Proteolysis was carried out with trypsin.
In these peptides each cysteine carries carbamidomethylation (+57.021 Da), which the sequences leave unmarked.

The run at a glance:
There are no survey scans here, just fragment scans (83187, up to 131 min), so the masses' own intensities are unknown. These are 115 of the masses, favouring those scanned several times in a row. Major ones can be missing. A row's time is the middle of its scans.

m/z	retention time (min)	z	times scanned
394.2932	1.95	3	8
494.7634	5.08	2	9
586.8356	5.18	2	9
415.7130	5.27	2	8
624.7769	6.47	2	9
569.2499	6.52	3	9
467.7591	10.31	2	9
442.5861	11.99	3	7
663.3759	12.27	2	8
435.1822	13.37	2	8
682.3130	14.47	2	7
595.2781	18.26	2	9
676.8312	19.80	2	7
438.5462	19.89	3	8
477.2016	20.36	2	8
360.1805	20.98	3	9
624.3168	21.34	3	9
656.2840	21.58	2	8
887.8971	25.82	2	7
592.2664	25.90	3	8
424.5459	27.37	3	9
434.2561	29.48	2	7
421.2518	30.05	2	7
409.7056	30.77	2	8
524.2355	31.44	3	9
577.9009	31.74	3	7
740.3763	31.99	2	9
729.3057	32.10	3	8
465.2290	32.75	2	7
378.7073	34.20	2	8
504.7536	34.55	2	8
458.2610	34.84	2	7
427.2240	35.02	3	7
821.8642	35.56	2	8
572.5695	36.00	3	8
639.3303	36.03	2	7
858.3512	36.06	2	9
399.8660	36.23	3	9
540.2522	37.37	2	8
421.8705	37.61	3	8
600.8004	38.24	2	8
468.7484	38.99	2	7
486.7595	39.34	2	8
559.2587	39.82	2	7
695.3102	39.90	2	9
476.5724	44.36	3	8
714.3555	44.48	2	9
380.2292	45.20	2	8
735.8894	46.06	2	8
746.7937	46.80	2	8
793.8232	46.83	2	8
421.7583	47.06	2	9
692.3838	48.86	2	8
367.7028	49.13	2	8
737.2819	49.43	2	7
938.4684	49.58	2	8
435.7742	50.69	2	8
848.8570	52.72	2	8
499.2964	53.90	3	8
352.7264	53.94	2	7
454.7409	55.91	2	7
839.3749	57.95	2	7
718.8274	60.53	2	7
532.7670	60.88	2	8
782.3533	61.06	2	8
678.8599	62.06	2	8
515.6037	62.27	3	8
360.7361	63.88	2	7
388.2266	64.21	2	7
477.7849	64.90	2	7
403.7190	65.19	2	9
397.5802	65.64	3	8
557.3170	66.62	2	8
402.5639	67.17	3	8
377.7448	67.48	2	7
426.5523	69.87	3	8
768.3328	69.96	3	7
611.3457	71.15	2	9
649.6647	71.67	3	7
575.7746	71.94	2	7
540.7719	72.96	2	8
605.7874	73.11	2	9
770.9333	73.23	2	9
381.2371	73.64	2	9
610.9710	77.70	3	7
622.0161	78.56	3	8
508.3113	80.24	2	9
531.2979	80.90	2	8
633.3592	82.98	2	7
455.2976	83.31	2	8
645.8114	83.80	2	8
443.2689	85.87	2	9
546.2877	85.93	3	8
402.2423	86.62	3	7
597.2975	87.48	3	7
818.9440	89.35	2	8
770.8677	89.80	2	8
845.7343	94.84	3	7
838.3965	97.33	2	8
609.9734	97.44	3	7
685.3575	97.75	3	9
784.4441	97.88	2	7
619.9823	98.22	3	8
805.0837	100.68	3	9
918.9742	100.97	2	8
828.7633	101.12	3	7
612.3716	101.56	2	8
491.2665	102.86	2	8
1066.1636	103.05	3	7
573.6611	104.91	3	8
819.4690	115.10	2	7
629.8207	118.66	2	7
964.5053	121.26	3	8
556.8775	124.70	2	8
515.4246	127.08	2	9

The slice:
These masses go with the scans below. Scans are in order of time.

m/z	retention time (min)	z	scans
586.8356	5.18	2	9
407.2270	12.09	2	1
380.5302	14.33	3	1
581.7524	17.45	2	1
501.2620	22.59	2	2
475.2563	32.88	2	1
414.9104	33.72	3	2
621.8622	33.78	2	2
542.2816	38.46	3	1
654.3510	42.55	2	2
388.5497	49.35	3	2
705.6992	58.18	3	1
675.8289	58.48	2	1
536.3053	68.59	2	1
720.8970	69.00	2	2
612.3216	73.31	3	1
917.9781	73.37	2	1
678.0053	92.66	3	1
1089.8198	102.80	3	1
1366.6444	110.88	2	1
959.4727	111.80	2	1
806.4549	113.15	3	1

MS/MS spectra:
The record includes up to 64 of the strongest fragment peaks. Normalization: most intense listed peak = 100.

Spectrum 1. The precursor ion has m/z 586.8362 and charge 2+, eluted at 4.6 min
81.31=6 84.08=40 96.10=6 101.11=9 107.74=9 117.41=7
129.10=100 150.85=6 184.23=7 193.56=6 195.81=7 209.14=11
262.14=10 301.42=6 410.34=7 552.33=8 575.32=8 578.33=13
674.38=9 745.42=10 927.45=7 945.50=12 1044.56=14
Leading candidate: KVEAAVANKDK
Confidence: confident, 99%
Fragment annotation: y2+ +DK (262.14), y5+ +ANK (575.32), y6+ +V (674.38), y7+ +A (745.42), y9+ +EA (945.50), y10+ +V (1044.56), y1-H2O+ (129.10), a1+ (101.11), prec-NH3++ (578.33), imm(K-NH3) (84.08)

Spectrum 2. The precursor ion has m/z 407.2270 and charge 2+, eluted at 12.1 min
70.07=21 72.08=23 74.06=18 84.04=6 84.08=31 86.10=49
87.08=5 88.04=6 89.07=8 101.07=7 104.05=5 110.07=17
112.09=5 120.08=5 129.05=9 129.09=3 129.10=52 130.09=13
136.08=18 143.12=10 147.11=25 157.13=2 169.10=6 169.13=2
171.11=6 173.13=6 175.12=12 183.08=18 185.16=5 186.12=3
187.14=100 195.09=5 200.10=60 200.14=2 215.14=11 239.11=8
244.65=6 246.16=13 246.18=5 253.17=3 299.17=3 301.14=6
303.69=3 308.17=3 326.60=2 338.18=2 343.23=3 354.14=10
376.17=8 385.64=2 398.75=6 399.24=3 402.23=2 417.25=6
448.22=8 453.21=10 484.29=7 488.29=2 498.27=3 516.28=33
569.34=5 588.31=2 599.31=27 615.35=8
Leading candidate: TIDTHVK
Confidence: leaning, 75%
Fragment annotation: y1+ +K (147.11), y2+ +V (246.18), y4+ +TH (484.29), y5+ +D (599.31), b2+ +TI (215.14), y1-H2O+ (129.10), y1-NH3+ (130.09), a1+ (74.06), a2+ (187.14), int. THV (338.18), int. DTH (354.14), int. DTHV (453.21), imm(V) (72.08), imm(K-NH3) (84.08), imm(L/I) (86.10), imm(D) (88.04), imm(H) (110.07)

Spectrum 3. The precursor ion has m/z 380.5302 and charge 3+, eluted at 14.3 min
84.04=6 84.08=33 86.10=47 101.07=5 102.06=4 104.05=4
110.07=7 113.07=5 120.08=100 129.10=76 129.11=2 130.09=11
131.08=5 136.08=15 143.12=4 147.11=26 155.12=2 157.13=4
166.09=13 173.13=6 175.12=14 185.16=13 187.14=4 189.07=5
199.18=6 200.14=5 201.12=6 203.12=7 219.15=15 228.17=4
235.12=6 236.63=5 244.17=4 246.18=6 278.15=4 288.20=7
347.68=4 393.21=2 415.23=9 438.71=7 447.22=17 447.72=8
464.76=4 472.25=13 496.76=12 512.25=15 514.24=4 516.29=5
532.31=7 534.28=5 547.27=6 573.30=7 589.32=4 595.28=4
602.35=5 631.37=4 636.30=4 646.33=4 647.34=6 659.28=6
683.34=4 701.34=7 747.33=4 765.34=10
Leading candidate: FVKENEM(+15.99)VK
Confidence: confident, 99%
Fragment annotation: y1+ +K (147.11), y2+ +V (246.18), y3+ +M(+15.99) (393.21), y5+ +NE (636.30), y6+ +E (765.34), y7++ +K (447.22), y8++ +V (496.76), y1-H2O+ (129.10), y1-NH3+ (130.09), y2-H2O+ (228.17), y6-CH4SO+ (701.34), y6-H2O+ (747.33), y7-CH4SO++ (415.23), y7-NH3++ (438.71), y8-CH4SO++ (464.76), a2+ (219.15), imm(E-H2O) (84.04), imm(K-NH3) (84.08), imm(E) (102.06), imm(M) (104.05), imm(F) (120.08)

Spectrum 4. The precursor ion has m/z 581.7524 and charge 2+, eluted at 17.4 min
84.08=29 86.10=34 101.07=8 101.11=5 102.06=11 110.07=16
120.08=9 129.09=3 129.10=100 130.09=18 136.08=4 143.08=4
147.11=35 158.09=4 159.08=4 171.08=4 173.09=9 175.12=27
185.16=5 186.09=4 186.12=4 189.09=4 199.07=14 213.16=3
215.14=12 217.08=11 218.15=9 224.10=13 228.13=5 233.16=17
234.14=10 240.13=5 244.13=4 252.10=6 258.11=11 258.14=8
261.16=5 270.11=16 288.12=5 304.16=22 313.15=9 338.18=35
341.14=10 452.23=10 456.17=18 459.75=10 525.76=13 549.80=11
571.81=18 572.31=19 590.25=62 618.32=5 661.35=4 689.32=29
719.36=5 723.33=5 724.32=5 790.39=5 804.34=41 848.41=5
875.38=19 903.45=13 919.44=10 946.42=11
Leading candidate: ESAADVGNDER
Confidence: confident, 99%
Fragment annotation: y1+ +R (175.12), y2+ +E (304.16), y5+ +GND (590.25), y6+ +V (689.32), y7+ +D (804.34), y8+ +A (875.38), y9+ +A (946.42), b2+ +ES (217.08), b3+ +A (288.12), y1-NH3+ (158.09), b2-H2O+ (199.07), b3-H2O+ (270.11), b4-H2O+ (341.14), b5-H2O+ (456.17), a1+ (102.06), a2+ (189.09), int. AAD (258.11)

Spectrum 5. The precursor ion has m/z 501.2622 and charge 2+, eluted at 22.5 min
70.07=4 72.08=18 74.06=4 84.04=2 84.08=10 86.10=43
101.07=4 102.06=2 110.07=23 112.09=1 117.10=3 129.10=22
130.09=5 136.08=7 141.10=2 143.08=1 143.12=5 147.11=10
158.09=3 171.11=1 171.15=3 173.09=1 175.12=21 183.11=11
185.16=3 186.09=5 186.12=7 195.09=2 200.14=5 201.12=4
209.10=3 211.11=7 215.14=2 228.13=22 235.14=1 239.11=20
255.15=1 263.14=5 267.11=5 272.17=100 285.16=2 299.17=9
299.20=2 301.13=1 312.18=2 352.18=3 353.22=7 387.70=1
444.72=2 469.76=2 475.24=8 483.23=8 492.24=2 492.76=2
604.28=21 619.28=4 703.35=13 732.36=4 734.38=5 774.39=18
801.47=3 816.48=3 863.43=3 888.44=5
Leading candidate: LNAVEYHR
Confidence: fairly confident, 95%
Fragment annotation: y1+ +R (175.12), y2+ +H (312.18), y3+ +Y (475.24), y4+ +E (604.28), y5+ +V (703.35), y5++ (352.18), y6+ +A (774.39), y6++ (387.70), y7+ +N (888.44), y7++ (444.72), b2+ +LN (228.13), b3+ +A (299.17), y1-NH3+ (158.09), b2-NH3+ (211.11), a2+ (200.14), int. AV-CO (143.12), int. AV (171.11), int. NA (186.09), int. NAV (285.16), int. YH (301.13), imm(V) (72.08), imm(E-H2O) (84.04), imm(L/I) (86.10), imm(E) (102.06), imm(H) (110.07), imm(R-NH3) (112.09), imm(Y) (136.08)

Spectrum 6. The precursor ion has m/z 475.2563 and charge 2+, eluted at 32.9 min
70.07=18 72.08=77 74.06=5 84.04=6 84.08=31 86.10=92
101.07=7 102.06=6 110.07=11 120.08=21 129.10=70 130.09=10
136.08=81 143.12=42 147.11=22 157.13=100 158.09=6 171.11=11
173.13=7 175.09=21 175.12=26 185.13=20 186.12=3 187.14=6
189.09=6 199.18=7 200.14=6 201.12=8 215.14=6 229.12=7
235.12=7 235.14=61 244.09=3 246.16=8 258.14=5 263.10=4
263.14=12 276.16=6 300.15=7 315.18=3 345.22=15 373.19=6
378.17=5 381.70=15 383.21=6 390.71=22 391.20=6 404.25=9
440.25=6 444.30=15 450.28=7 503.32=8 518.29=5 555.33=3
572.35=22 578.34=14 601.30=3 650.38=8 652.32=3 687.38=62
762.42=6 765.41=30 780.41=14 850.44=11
Leading candidate: VYDQVVAR
Confidence: fairly confident, 90%
Fragment annotation: y1+ +R (175.12), y2+ +A (246.16), y3+ +V (345.22), y4+ +V (444.30), y5+ +Q (572.35), y6+ +D (687.38), y7+ +Y (850.44), b2+ +VY (263.14), b3+ +D (378.17), y1-NH3+ (158.09), y5-NH3+ (555.33), a2+ (235.14), imm(V) (72.08), imm(Q-NH3) (84.04), imm(Q) (101.07), imm(Y) (136.08)

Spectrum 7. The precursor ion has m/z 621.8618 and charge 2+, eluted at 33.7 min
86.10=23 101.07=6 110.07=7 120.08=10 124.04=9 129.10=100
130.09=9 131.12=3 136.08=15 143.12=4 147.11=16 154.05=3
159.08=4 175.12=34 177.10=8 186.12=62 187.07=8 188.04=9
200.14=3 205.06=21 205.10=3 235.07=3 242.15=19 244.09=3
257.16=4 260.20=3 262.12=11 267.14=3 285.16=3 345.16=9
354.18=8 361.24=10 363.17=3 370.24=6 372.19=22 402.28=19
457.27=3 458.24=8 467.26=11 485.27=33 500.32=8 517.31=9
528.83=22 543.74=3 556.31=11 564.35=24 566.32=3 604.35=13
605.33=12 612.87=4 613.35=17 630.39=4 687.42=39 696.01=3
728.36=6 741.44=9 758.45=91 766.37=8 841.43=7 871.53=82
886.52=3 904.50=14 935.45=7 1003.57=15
Leading candidate: DAGKIAGLDVKR
Confidence: confident, 99%
Fragment annotation: y1+ +R (175.12), y3+ +VK (402.28), y4+ +D (517.31), y5+ +L (630.39), y6+ +G (687.42), y7+ +A (758.45), y8+ +I (871.53), y9++ +K (500.32), y10++ +G (528.83), y11++ +A (564.35), b2+ +DA (187.07), b3+ +G (244.09), b4+ +K (372.19), b5+ +I (485.27), b6+ +A (556.31), b9+ +GLD (841.43), b4-H2O+ (354.18), b5-H2O+ (467.26), a2+ (159.08), a5+ (457.27), prec-NH3++ (613.35), int. GK (186.12), int. IAG (242.15), int. AGK (257.16), int. AGKI (370.24), imm(L/I) (86.10)

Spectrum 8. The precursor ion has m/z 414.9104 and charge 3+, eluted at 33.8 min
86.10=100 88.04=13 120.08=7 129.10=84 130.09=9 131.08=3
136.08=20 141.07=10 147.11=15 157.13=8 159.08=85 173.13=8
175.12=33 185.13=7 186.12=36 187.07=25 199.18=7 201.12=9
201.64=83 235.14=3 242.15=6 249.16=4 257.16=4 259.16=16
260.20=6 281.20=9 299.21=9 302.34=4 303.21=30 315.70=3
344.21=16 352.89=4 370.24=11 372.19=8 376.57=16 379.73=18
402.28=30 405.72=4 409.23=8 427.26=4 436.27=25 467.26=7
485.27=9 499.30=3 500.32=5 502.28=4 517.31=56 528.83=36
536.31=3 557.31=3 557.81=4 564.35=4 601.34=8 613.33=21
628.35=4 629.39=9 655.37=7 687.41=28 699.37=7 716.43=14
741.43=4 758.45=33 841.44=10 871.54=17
Same neutral mass as scan 7, at another charge and at about the same time. Recurring here: that scan's y3+, y4+, y6+, y7+, y8+, y9++, y10++ and y11++.
Leading candidate: DAGKIAGLDVKR
Confidence: confident, 99%
Fragment annotation: y1+ +R (175.12), y2+ +K (303.21), y3+ +V (402.28), y3++ (201.64), y4+ +D (517.31), y4++ (259.16), y5++ +L (315.70), y6+ +G (687.41), y6++ (344.21), y7+ +A (758.45), y7++ (379.73), y8+ +I (871.54), y8++ (436.27), y9++ +K (500.32), y10++ +G (528.83), y10+++ (352.89), y11++ +A (564.35), y11+++ (376.57), b2+ +DA (187.07), b4+ +GK (372.19), b5+ +I (485.27), b7+ +AG (613.33), b9+ +LD (841.44), y4-H2O+ (499.30), y8-H2O++ (427.26), b5-H2O+ (467.26), a1+ (88.04), a2+ (159.08), prec-NH3+++ (409.23), int. IA-CO (157.13), int. IA (185.13), int. GK (186.12), int. IAG (242.15), int. AGK (257.16), int. GKI (299.21), int. AGKI (370.24), imm(L/I) (86.10)

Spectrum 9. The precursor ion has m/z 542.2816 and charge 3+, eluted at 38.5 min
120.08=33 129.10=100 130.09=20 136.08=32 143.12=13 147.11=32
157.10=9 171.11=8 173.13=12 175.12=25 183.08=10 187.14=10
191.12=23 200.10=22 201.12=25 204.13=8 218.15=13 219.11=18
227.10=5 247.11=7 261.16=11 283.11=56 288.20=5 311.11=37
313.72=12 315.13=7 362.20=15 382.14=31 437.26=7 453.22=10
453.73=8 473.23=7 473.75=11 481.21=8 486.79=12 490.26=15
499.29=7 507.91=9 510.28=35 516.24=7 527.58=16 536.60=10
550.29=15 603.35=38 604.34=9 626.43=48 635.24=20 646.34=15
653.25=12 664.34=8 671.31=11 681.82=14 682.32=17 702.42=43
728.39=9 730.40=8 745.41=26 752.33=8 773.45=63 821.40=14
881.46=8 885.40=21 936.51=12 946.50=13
Leading candidate: EVDHGDVKVEDLAAK
Confidence: fairly confident, 90%
Fragment annotation: y1+ +K (147.11), y2+ +A (218.15), y6+ (646.34), y7+ +V (745.41), y8++ +K (437.26), y9++ +V (486.79), b4+ (481.21), b6+ +GD (653.25), b7+ +V (752.33), y1-H2O+ (129.10), y1-NH3+ (130.09), y5-H2O+ (499.29), y7-NH3+ (728.39), b6-H2O+ (635.24), a2+ (201.12), prec-NH3+++ (536.60)

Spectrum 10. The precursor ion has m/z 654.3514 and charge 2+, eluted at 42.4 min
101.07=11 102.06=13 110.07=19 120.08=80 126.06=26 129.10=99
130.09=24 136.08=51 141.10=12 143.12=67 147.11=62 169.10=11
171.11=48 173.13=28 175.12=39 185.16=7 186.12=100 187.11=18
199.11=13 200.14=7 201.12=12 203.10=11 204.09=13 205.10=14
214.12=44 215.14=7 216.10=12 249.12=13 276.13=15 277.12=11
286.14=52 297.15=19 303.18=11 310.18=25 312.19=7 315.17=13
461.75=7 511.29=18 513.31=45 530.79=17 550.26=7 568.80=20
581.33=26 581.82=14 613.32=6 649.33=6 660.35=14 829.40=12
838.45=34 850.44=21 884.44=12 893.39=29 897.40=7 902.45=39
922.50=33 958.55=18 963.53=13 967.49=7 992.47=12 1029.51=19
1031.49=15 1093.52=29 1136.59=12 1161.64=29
Leading candidate: GIDVGAKNEIYK as its M+1 isotope
Confidence: confident, 99%
Fragment annotation: y1+ +K (147.11), y2+ +Y (310.18), y8+ (922.50), y8++ (461.75), y9++ +V (511.29), y10+ +D (1136.59), y10++ (568.80), b2+ +GI (171.11), b3+ +D (286.14), b9+ (884.44), y1-H2O+ (129.10), y1-NH3+ (130.09), a2+ (143.12), imm(E) (102.06), imm(Y) (136.08)

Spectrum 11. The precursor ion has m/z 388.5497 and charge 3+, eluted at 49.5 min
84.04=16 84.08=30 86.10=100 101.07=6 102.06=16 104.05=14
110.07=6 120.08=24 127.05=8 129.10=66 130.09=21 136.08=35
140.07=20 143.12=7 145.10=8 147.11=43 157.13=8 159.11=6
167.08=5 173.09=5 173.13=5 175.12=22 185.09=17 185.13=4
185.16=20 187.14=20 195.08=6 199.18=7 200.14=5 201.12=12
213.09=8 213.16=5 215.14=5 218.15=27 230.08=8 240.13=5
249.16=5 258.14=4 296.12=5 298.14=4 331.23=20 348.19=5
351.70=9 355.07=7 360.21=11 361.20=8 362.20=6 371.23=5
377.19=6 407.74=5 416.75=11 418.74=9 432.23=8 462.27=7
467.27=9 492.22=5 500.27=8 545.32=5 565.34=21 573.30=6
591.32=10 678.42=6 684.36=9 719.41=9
Leading candidate: ETTLKEMLAK
Confidence: confident, 99%
Fragment annotation: y1+ +K (147.11), y2+ +A (218.15), y3+ +L (331.23), y4+ +M (462.27), y5+ +E (591.32), y6+ +K (719.41), y6++ (360.21), y7++ +L (416.75), y8++ +T (467.27), y1-H2O+ (129.10), y1-NH3+ (130.09), y2-H2O+ (200.14), y2-NH3+ (201.12), y5-H2O+ (573.30), y6-NH3++ (351.70), y7-H2O++ (407.74), b2-H2O+ (213.09), b6-H2O+ (684.36), a1+ (102.06), int. LA-CO (157.13), int. LA (185.13), int. TL-CO (187.14), int. TL (215.14), int. KE-H2O (240.13), int. KE (258.14), int. LKE (371.23), imm(E-H2O) (84.04), imm(K-NH3) (84.08), imm(L/I) (86.10), imm(M) (104.05)

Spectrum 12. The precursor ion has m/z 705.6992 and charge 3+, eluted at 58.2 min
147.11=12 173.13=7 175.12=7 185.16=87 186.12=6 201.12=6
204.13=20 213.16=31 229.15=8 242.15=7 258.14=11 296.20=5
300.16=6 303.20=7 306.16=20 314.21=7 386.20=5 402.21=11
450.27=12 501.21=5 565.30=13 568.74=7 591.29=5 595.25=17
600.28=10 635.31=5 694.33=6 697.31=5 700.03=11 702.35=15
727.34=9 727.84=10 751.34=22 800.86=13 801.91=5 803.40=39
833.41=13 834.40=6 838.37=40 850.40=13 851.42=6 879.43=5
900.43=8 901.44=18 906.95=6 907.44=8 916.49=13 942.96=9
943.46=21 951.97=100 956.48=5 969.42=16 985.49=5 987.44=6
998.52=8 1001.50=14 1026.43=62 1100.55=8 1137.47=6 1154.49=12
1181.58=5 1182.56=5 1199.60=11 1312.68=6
Leading candidate: LVTVARDENNSITHDFVGK
Confidence: confident, 99%
Fragment annotation: y1+ +K (147.11), y2+ +G (204.13), y3+ +V (303.20), y4+ +F (450.27), y5+ +D (565.30), y6+ +H (702.35), y7+ +T (803.40), y7++ (402.21), y8+ +I (916.49), y16++ (901.44), y17++ +T (951.97), y18++ +V (1001.50), b2+ +LV (213.16), b3+ +T (314.21), b9+ (998.52), b11+ +NS (1199.60), b12+ +I (1312.68), b15++ +THD (833.41), b16++ +F (906.95), b17++ +V (956.48), y2-H2O+ (186.12), y10-NH3+ (1100.55), y17-H2O++ (942.96), y17-NH3++ (943.46), b3-H2O+ (296.20), b11-H2O+ (1181.58), b11-NH3+ (1182.56), b11-H2O++ (591.29), a2+ (185.16), prec-NH3+++ (700.03), int. VT-CO (173.13), int. VT (201.12), int. THDF (501.21), b16++ 13C (907.44)

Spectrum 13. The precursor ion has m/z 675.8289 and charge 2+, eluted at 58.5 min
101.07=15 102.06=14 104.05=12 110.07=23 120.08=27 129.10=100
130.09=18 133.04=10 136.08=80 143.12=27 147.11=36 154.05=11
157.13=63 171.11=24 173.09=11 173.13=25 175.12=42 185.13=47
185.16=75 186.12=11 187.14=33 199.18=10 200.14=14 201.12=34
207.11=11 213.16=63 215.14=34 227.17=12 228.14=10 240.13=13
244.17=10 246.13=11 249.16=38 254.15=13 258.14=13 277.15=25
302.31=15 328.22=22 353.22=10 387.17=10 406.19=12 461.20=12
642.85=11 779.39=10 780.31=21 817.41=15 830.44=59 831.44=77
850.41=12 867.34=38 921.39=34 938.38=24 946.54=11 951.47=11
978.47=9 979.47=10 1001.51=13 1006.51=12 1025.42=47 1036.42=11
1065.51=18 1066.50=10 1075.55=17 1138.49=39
Leading candidate: VIISASGMCEAGR
Confidence: confident, 99%
Fragment annotation: y1+ +R (175.12), y7+ (780.31), y8+ +S (867.34), y9+ +A (938.38), y10+ +S (1025.42), y11+ +I (1138.49), b2+ +VI (213.16), a2+ (185.16), imm(E) (102.06), imm(M) (104.05), imm(C(cam)) (133.04)

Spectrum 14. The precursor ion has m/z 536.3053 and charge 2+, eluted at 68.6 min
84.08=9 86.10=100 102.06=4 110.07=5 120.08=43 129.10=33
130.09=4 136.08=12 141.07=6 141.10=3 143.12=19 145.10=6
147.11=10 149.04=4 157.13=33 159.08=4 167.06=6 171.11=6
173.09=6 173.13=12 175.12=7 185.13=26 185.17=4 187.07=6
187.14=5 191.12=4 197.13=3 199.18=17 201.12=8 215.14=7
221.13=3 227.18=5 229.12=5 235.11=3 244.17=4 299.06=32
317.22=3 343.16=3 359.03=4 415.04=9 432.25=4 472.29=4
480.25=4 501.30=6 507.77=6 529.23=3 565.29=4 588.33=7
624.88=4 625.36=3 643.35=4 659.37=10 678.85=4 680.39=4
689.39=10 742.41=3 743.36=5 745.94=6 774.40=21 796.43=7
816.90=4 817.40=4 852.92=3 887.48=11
Leading candidate: ALIDAGVDAVK
Confidence: confident, 99%
Fragment annotation: y1+ +K (147.11), y3+ +AV (317.22), y4+ +D (432.25), y6+ +GV (588.33), y7+ +A (659.37), y8+ +D (774.40), y9+ +I (887.48), b2+ +AL (185.13), y1-H2O+ (129.10), y1-NH3+ (130.09), a2+ (157.13), int. DAGV (343.16), imm(K-NH3) (84.08), imm(L/I) (86.10)

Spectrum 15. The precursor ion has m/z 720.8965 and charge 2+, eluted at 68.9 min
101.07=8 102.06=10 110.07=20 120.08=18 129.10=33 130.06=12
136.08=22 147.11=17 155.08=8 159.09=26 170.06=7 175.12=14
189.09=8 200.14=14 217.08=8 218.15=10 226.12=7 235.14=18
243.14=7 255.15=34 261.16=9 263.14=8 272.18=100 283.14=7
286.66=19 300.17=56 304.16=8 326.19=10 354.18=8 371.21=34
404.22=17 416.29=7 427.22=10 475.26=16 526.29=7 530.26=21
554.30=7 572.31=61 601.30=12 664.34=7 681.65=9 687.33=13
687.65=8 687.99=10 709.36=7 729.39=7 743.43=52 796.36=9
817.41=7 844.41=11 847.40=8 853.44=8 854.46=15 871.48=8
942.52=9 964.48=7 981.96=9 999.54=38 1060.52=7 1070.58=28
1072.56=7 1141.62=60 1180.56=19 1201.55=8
Leading candidate: WLAAGAQPTEVVAK
Confidence: confident, 99%
Fragment annotation: y1+ +K (147.11), y2+ +A (218.15), y4+ +VV (416.29), y7+ +PTE (743.43), y8+ +Q (871.48), y9+ +A (942.52), y10+ +G (999.54), y11+ +A (1070.58), y12+ +A (1141.62), b2+ +WL (300.17), b3+ +A (371.21), y1-H2O+ (129.10), y8-NH3+ (854.46), a2+ (272.18), int. QP (226.12), int. PTEV (427.22), int. PTEVV (526.29), imm(Q) (101.07), imm(E) (102.06), imm(W) (159.09)

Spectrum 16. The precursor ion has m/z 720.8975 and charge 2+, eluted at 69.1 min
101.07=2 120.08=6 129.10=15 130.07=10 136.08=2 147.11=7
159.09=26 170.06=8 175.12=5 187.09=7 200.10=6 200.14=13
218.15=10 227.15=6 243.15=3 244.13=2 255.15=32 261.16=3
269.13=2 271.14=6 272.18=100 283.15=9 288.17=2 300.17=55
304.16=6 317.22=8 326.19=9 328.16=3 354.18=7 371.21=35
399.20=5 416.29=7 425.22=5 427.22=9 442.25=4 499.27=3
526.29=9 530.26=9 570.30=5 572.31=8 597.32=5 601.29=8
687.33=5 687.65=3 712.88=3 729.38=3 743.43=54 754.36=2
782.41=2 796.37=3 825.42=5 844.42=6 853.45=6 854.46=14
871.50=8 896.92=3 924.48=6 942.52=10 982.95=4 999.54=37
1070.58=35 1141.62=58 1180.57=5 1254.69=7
Same precursor as scan 15 and at about the same time. Recurring here: that scan's y2+, y4+, y7+, y8+, y9+, y10+, y11+ and y12+.
Leading candidate: WLAAGAQPTEVVAK
Confidence: confident, 99%
Fragment annotation: y1+ +K (147.11), y2+ +A (218.15), y3+ +V (317.22), y4+ +V (416.29), y7+ +PTE (743.43), y8+ +Q (871.50), y9+ +A (942.52), y10+ +G (999.54), y11+ +A (1070.58), y12+ +A (1141.62), y13+ +L (1254.69), b2+ +WL (300.17), b3+ +A (371.21), b4+ +A (442.25), b5+ +G (499.27), b6+ +A (570.30), y1-H2O+ (129.10), y8-NH3+ (854.46), a2+ (272.18), int. AQ (200.10), int. AAGA (271.14), int. GAQP (354.18), int. PTEV (427.22), int. PTEVV (526.29), int. PTEVVA (597.32), imm(Q) (101.07), imm(W) (159.09)

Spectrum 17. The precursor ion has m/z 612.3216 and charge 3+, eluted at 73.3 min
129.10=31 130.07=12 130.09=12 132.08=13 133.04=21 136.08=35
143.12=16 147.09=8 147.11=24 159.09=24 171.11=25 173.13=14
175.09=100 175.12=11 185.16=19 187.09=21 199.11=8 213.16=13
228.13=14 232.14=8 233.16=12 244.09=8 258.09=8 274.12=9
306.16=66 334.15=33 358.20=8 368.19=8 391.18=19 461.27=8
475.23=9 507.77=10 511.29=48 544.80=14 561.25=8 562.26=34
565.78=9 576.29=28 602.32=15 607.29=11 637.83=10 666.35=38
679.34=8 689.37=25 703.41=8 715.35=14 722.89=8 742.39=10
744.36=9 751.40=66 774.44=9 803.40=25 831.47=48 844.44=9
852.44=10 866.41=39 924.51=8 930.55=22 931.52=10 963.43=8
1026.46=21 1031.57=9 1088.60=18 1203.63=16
Leading candidate: FWGLGADGTVGANKNSIK
Confidence: confident, 99%
Fragment annotation: y1+ +K (147.11), y4+ +NSI (461.27), y6+ +NK (703.41), y7+ +A (774.44), y8+ +G (831.47), y9+ +V (930.55), y10+ +T (1031.57), y11+ +G (1088.60), y11++ (544.80), y12+ +D (1203.63), y12++ (602.32), y13++ +A (637.83), y14++ +G (666.35), y15++ +L (722.89), y16++ +G (751.40), y17++ +W (844.44), b2+ +FW (334.15), b3+ +G (391.18), y1-H2O+ (129.10), y1-NH3+ (130.09), y16-H2O++ (742.39), b14-NH3++ (679.34), a2+ (306.16), int. GLG (228.13), imm(W) (159.09)

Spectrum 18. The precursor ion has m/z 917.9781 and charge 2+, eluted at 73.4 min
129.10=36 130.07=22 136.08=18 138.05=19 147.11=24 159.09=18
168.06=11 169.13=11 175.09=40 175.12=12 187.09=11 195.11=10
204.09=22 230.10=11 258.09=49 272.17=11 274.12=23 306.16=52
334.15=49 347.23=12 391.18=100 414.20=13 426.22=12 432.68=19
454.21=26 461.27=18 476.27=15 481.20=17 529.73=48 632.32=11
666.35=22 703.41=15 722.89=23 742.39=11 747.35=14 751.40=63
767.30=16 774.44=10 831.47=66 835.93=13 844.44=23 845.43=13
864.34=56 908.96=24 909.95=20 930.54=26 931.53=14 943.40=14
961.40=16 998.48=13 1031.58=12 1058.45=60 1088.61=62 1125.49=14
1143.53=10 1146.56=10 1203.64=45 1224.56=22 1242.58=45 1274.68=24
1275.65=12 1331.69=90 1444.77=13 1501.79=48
The same neutral mass as scan 17, in a different charge state and at about the same time. Shared peaks include scan 17's y9+, y10+, y11+, y12+, y14++, y15++, y16++ and y17++.
Leading candidate: FWGLGADGTVGANKNSIK
Confidence: confident, 99%
Fragment annotation: y1+ +K (147.11), y3+ +SI (347.23), y4+ +N (461.27), y6+ +NK (703.41), y7+ +A (774.44), y8+ +G (831.47), y9+ +V (930.54), y10+ +T (1031.58), y11+ +G (1088.61), y12+ +D (1203.64), y13+ +A (1274.68), y14+ +G (1331.69), y14++ (666.35), y15+ +L (1444.77), y15++ (722.89), y16+ +G (1501.79), y16++ (751.40), y17++ +W (844.44), b2+ +FW (334.15), b3+ +G (391.18), b6+ +LGA (632.32), b7+ +D (747.35), y1-H2O+ (129.10), y16-H2O++ (742.39), b17-H2O++ (835.93), a2+ (306.16), prec-H2O++ (908.96), imm(W) (159.09)

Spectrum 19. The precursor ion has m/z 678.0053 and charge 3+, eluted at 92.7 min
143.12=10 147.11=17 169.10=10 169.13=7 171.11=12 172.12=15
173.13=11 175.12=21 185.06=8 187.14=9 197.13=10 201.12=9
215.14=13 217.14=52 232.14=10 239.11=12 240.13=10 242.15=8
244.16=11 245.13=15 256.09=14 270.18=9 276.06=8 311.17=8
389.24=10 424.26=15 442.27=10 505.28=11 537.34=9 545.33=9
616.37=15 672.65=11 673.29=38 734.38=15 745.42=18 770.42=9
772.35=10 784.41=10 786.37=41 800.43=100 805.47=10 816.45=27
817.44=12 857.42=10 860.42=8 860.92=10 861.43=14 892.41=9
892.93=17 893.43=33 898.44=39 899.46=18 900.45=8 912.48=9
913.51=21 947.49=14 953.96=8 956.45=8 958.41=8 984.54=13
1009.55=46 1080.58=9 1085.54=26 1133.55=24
Leading candidate: TREGNDLIGEMAEAGVLEK
Confidence: confident, 99%
Fragment annotation: y1+ +K (147.11), y3+ +LE (389.24), y5+ +GV (545.33), y6+ +A (616.37), y7+ +E (745.42), y8+ +A (816.45), y9+ +M (947.49), y11+ +GE (1133.55), b6+ (673.29), b7+ +L (786.37), b8+ +I (899.46), int. GVL (270.18)

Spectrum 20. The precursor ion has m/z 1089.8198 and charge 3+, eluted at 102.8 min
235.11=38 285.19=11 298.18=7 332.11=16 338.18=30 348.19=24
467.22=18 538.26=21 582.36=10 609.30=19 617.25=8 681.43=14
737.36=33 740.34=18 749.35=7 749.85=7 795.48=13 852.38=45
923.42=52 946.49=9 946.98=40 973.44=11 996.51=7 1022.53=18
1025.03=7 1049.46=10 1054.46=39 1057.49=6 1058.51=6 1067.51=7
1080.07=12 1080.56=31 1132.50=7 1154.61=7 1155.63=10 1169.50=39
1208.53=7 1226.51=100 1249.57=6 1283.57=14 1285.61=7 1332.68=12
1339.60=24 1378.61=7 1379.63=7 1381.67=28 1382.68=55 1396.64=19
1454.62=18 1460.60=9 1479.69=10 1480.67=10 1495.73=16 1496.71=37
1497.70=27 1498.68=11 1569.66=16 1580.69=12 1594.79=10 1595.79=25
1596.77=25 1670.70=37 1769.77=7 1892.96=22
Leading candidate: AYIYNDEKGDDITVTDDLGDMADQAAEYR
Confidence: fairly confident, 90%
Fragment annotation: y2+ +YR (338.18), y3+ +E (467.22), y4+ +A (538.26), y5+ +A (609.30), y6+ +Q (737.36), y7+ +D (852.38), y8+ +A (923.42), y9+ +M (1054.46), y11+ +GD (1226.51), y12+ +L (1339.60), y13+ +D (1454.62), y14+ +D (1569.66), y15+ +T (1670.70), y16+ +V (1769.77), y26++ (1460.60), b2+ +AY (235.11), b3+ +I (348.19), b6+ +YND (740.34), b10+ (1169.50), b13+ +DIT (1498.68), b13++ (749.85), b22++ (1208.53), b12-H2O+ (1379.63), b13-H2O+ (1480.67), b14-NH3+ (1580.69), int. TDD (332.11)

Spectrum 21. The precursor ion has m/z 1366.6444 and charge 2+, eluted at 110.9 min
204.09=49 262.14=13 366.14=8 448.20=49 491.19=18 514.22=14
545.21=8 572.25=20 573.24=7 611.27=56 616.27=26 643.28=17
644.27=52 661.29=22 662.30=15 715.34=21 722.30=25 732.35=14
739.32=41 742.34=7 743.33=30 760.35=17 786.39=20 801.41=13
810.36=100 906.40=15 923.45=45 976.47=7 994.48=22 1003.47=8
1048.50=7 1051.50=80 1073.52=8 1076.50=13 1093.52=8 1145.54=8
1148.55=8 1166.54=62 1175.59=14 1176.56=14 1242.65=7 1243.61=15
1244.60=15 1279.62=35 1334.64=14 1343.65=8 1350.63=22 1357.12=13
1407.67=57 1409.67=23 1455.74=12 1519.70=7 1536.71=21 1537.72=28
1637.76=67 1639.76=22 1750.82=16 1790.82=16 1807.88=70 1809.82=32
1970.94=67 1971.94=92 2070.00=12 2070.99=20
Leading candidate: VFGGNDAVYGLTEGAIDGAIAQYGEDK as its M+2 isotope
Confidence: confident, 99%
Fragment annotation: y2+ +DK (262.14), y4+ +GE (448.20), y5+ +Y (611.27), y6+ +Q (739.32), y7+ +A (810.36), y8+ +I (923.45), y9+ +A (994.48), y10+ +G (1051.50), y11+ +D (1166.54), y12+ +I (1279.62), y13+ +A (1350.63), y14+ +G (1407.67), y15+ +E (1536.71), y16+ +T (1637.76), y17+ +L (1750.82), y19+ +YG (1970.94), y20+ +V (2070.00), b7+ (661.29), b8+ +V (760.35), b11+ +YGL (1093.52), b19+ (1807.88), y6-NH3+ (722.30), y9-H2O+ (976.47), y15-NH3+ (1519.70), b6-H2O+ (572.25), b6-NH3+ (573.24), b7-H2O+ (643.28), b7-NH3+ (644.27), b8-H2O+ (742.34), b8-NH3+ (743.33), b9-NH3+ (906.40), b11-NH3+ (1076.50), b12-H2O+ (1176.56), b19-NH3+ (1790.82), prec-NH3++ (1357.12), y19+ 13C (1971.94)

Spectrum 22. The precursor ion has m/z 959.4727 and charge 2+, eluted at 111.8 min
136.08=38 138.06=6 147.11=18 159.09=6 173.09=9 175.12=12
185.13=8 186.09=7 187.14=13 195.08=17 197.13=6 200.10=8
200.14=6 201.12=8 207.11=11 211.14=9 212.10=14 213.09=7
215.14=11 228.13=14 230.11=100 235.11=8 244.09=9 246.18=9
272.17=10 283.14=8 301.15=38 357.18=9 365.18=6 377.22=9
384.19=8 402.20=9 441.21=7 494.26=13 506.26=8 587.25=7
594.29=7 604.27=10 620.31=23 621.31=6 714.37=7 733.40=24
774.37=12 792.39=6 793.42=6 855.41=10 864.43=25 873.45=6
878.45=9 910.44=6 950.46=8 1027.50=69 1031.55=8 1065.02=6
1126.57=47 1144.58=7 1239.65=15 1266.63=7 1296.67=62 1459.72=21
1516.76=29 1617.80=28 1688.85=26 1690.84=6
Leading candidate: TQATGYGLVYMLNEMVK
Confidence: confident, 99%
Fragment annotation: y1+ +K (147.11), y2+ +V (246.18), y3+ +M (377.22), y4+ +E (506.26), y5+ +N (620.31), y6+ +L (733.40), y7+ +M (864.43), y8+ +Y (1027.50), y9+ +V (1126.57), y10+ +L (1239.65), y11+ +G (1296.67), y12+ +Y (1459.72), y13+ +G (1516.76), y14+ +T (1617.80), y15+ +A (1688.85), b2+ +TQ (230.11), b3+ +A (301.15), b4+ +T (402.20), b8+ (792.39), b2-H2O+ (212.10), b2-NH3+ (213.09), b3-H2O+ (283.14), b4-H2O+ (384.19), b5-H2O+ (441.21), b6-H2O+ (604.27), b8-H2O+ (774.37), b9-H2O+ (873.45), prec-H2O++ (950.46), int. AT (173.09), int. QA (200.10), int. LN-CO (200.14), int. LN (228.13), int. NE (244.09), int. LNE (357.18), imm(Y) (136.08)

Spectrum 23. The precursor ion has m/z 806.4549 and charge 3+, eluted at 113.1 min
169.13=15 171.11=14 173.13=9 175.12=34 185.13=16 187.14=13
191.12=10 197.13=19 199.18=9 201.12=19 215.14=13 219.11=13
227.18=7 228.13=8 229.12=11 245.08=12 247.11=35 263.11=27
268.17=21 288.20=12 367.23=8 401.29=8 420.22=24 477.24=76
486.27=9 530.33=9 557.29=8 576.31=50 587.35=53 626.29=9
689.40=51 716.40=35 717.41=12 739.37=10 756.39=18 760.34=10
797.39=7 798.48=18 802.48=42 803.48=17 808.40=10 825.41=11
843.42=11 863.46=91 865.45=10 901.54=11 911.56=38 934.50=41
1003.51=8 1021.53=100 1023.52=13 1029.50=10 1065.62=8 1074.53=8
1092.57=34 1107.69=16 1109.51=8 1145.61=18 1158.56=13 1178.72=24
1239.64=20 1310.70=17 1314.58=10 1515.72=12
Leading candidate: IKITNIDIPVAFASAFEGEIIR
Confidence: confident, 99%
Fragment annotation: y1+ +R (175.12), y2+ +I (288.20), y3+ +I (401.29), y4+ +E (530.33), y5+ +G (587.35), y6+ +E (716.40), y7+ +F (863.46), y8+ +A (934.50), y9+ +S (1021.53), y10+ +A (1092.57), y11+ +F (1239.64), y12+ +A (1310.70), b7+ (798.48), b8+ +I (911.56), b10+ +PV (1107.69), b11+ +A (1178.72), y9-H2O+ (1003.51), y19-NH3++ (1023.52), b3-H2O++ (169.13), int. VA (171.11), int. IT-CO (187.14), int. AF-CO (191.12), int. PV (197.13), int. II-CO (199.18), int. ID-CO (201.12), int. IT (215.14), int. AF (219.11), int. II (227.18), int. NI (228.13), int. ID (229.12), int. PVA (268.17)
Probably co-isolated: QALSDAGLSLSDIDEVILVGGSTR/3 at m/z 806.09, with y4+ (420.22), y5+ (477.24), y6+ (576.31), y7+ (689.40), b8+ (756.39), y8+ (802.48), b9+ (843.42), y11+ (1145.61), b12+ (1158.56), b15+ (1515.72)

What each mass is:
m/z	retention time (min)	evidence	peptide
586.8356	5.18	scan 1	KVEAAVANKDK
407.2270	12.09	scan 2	TIDTHVK (uncertain)
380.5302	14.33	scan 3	FVKENEM(+15.99)VK
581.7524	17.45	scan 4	ESAADVGNDER
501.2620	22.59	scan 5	LNAVEYHR
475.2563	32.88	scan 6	VYDQVVAR
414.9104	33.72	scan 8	DAGKIAGLDVKR
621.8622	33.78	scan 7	DAGKIAGLDVKR
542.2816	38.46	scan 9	EVDHGDVKVEDLAAK
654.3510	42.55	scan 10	GIDVGAKNEIYK as its M+1 isotope
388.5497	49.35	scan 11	ETTLKEMLAK
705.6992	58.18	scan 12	LVTVARDENNSITHDFVGK
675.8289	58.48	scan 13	VIISASGMCEAGR
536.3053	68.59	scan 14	ALIDAGVDAVK
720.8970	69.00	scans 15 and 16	WLAAGAQPTEVVAK
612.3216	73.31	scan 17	FWGLGADGTVGANKNSIK
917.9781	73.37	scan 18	FWGLGADGTVGANKNSIK
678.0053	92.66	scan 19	TREGNDLIGEMAEAGVLEK
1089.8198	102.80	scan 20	AYIYNDEKGDDITVTDDLGDMADQAAEYR
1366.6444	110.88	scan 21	VFGGNDAVYGLTEGAIDGAIAQYGEDK as its M+2 isotope
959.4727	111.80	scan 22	TQATGYGLVYMLNEMVK
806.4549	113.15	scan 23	IKITNIDIPVAFASAFEGEIIR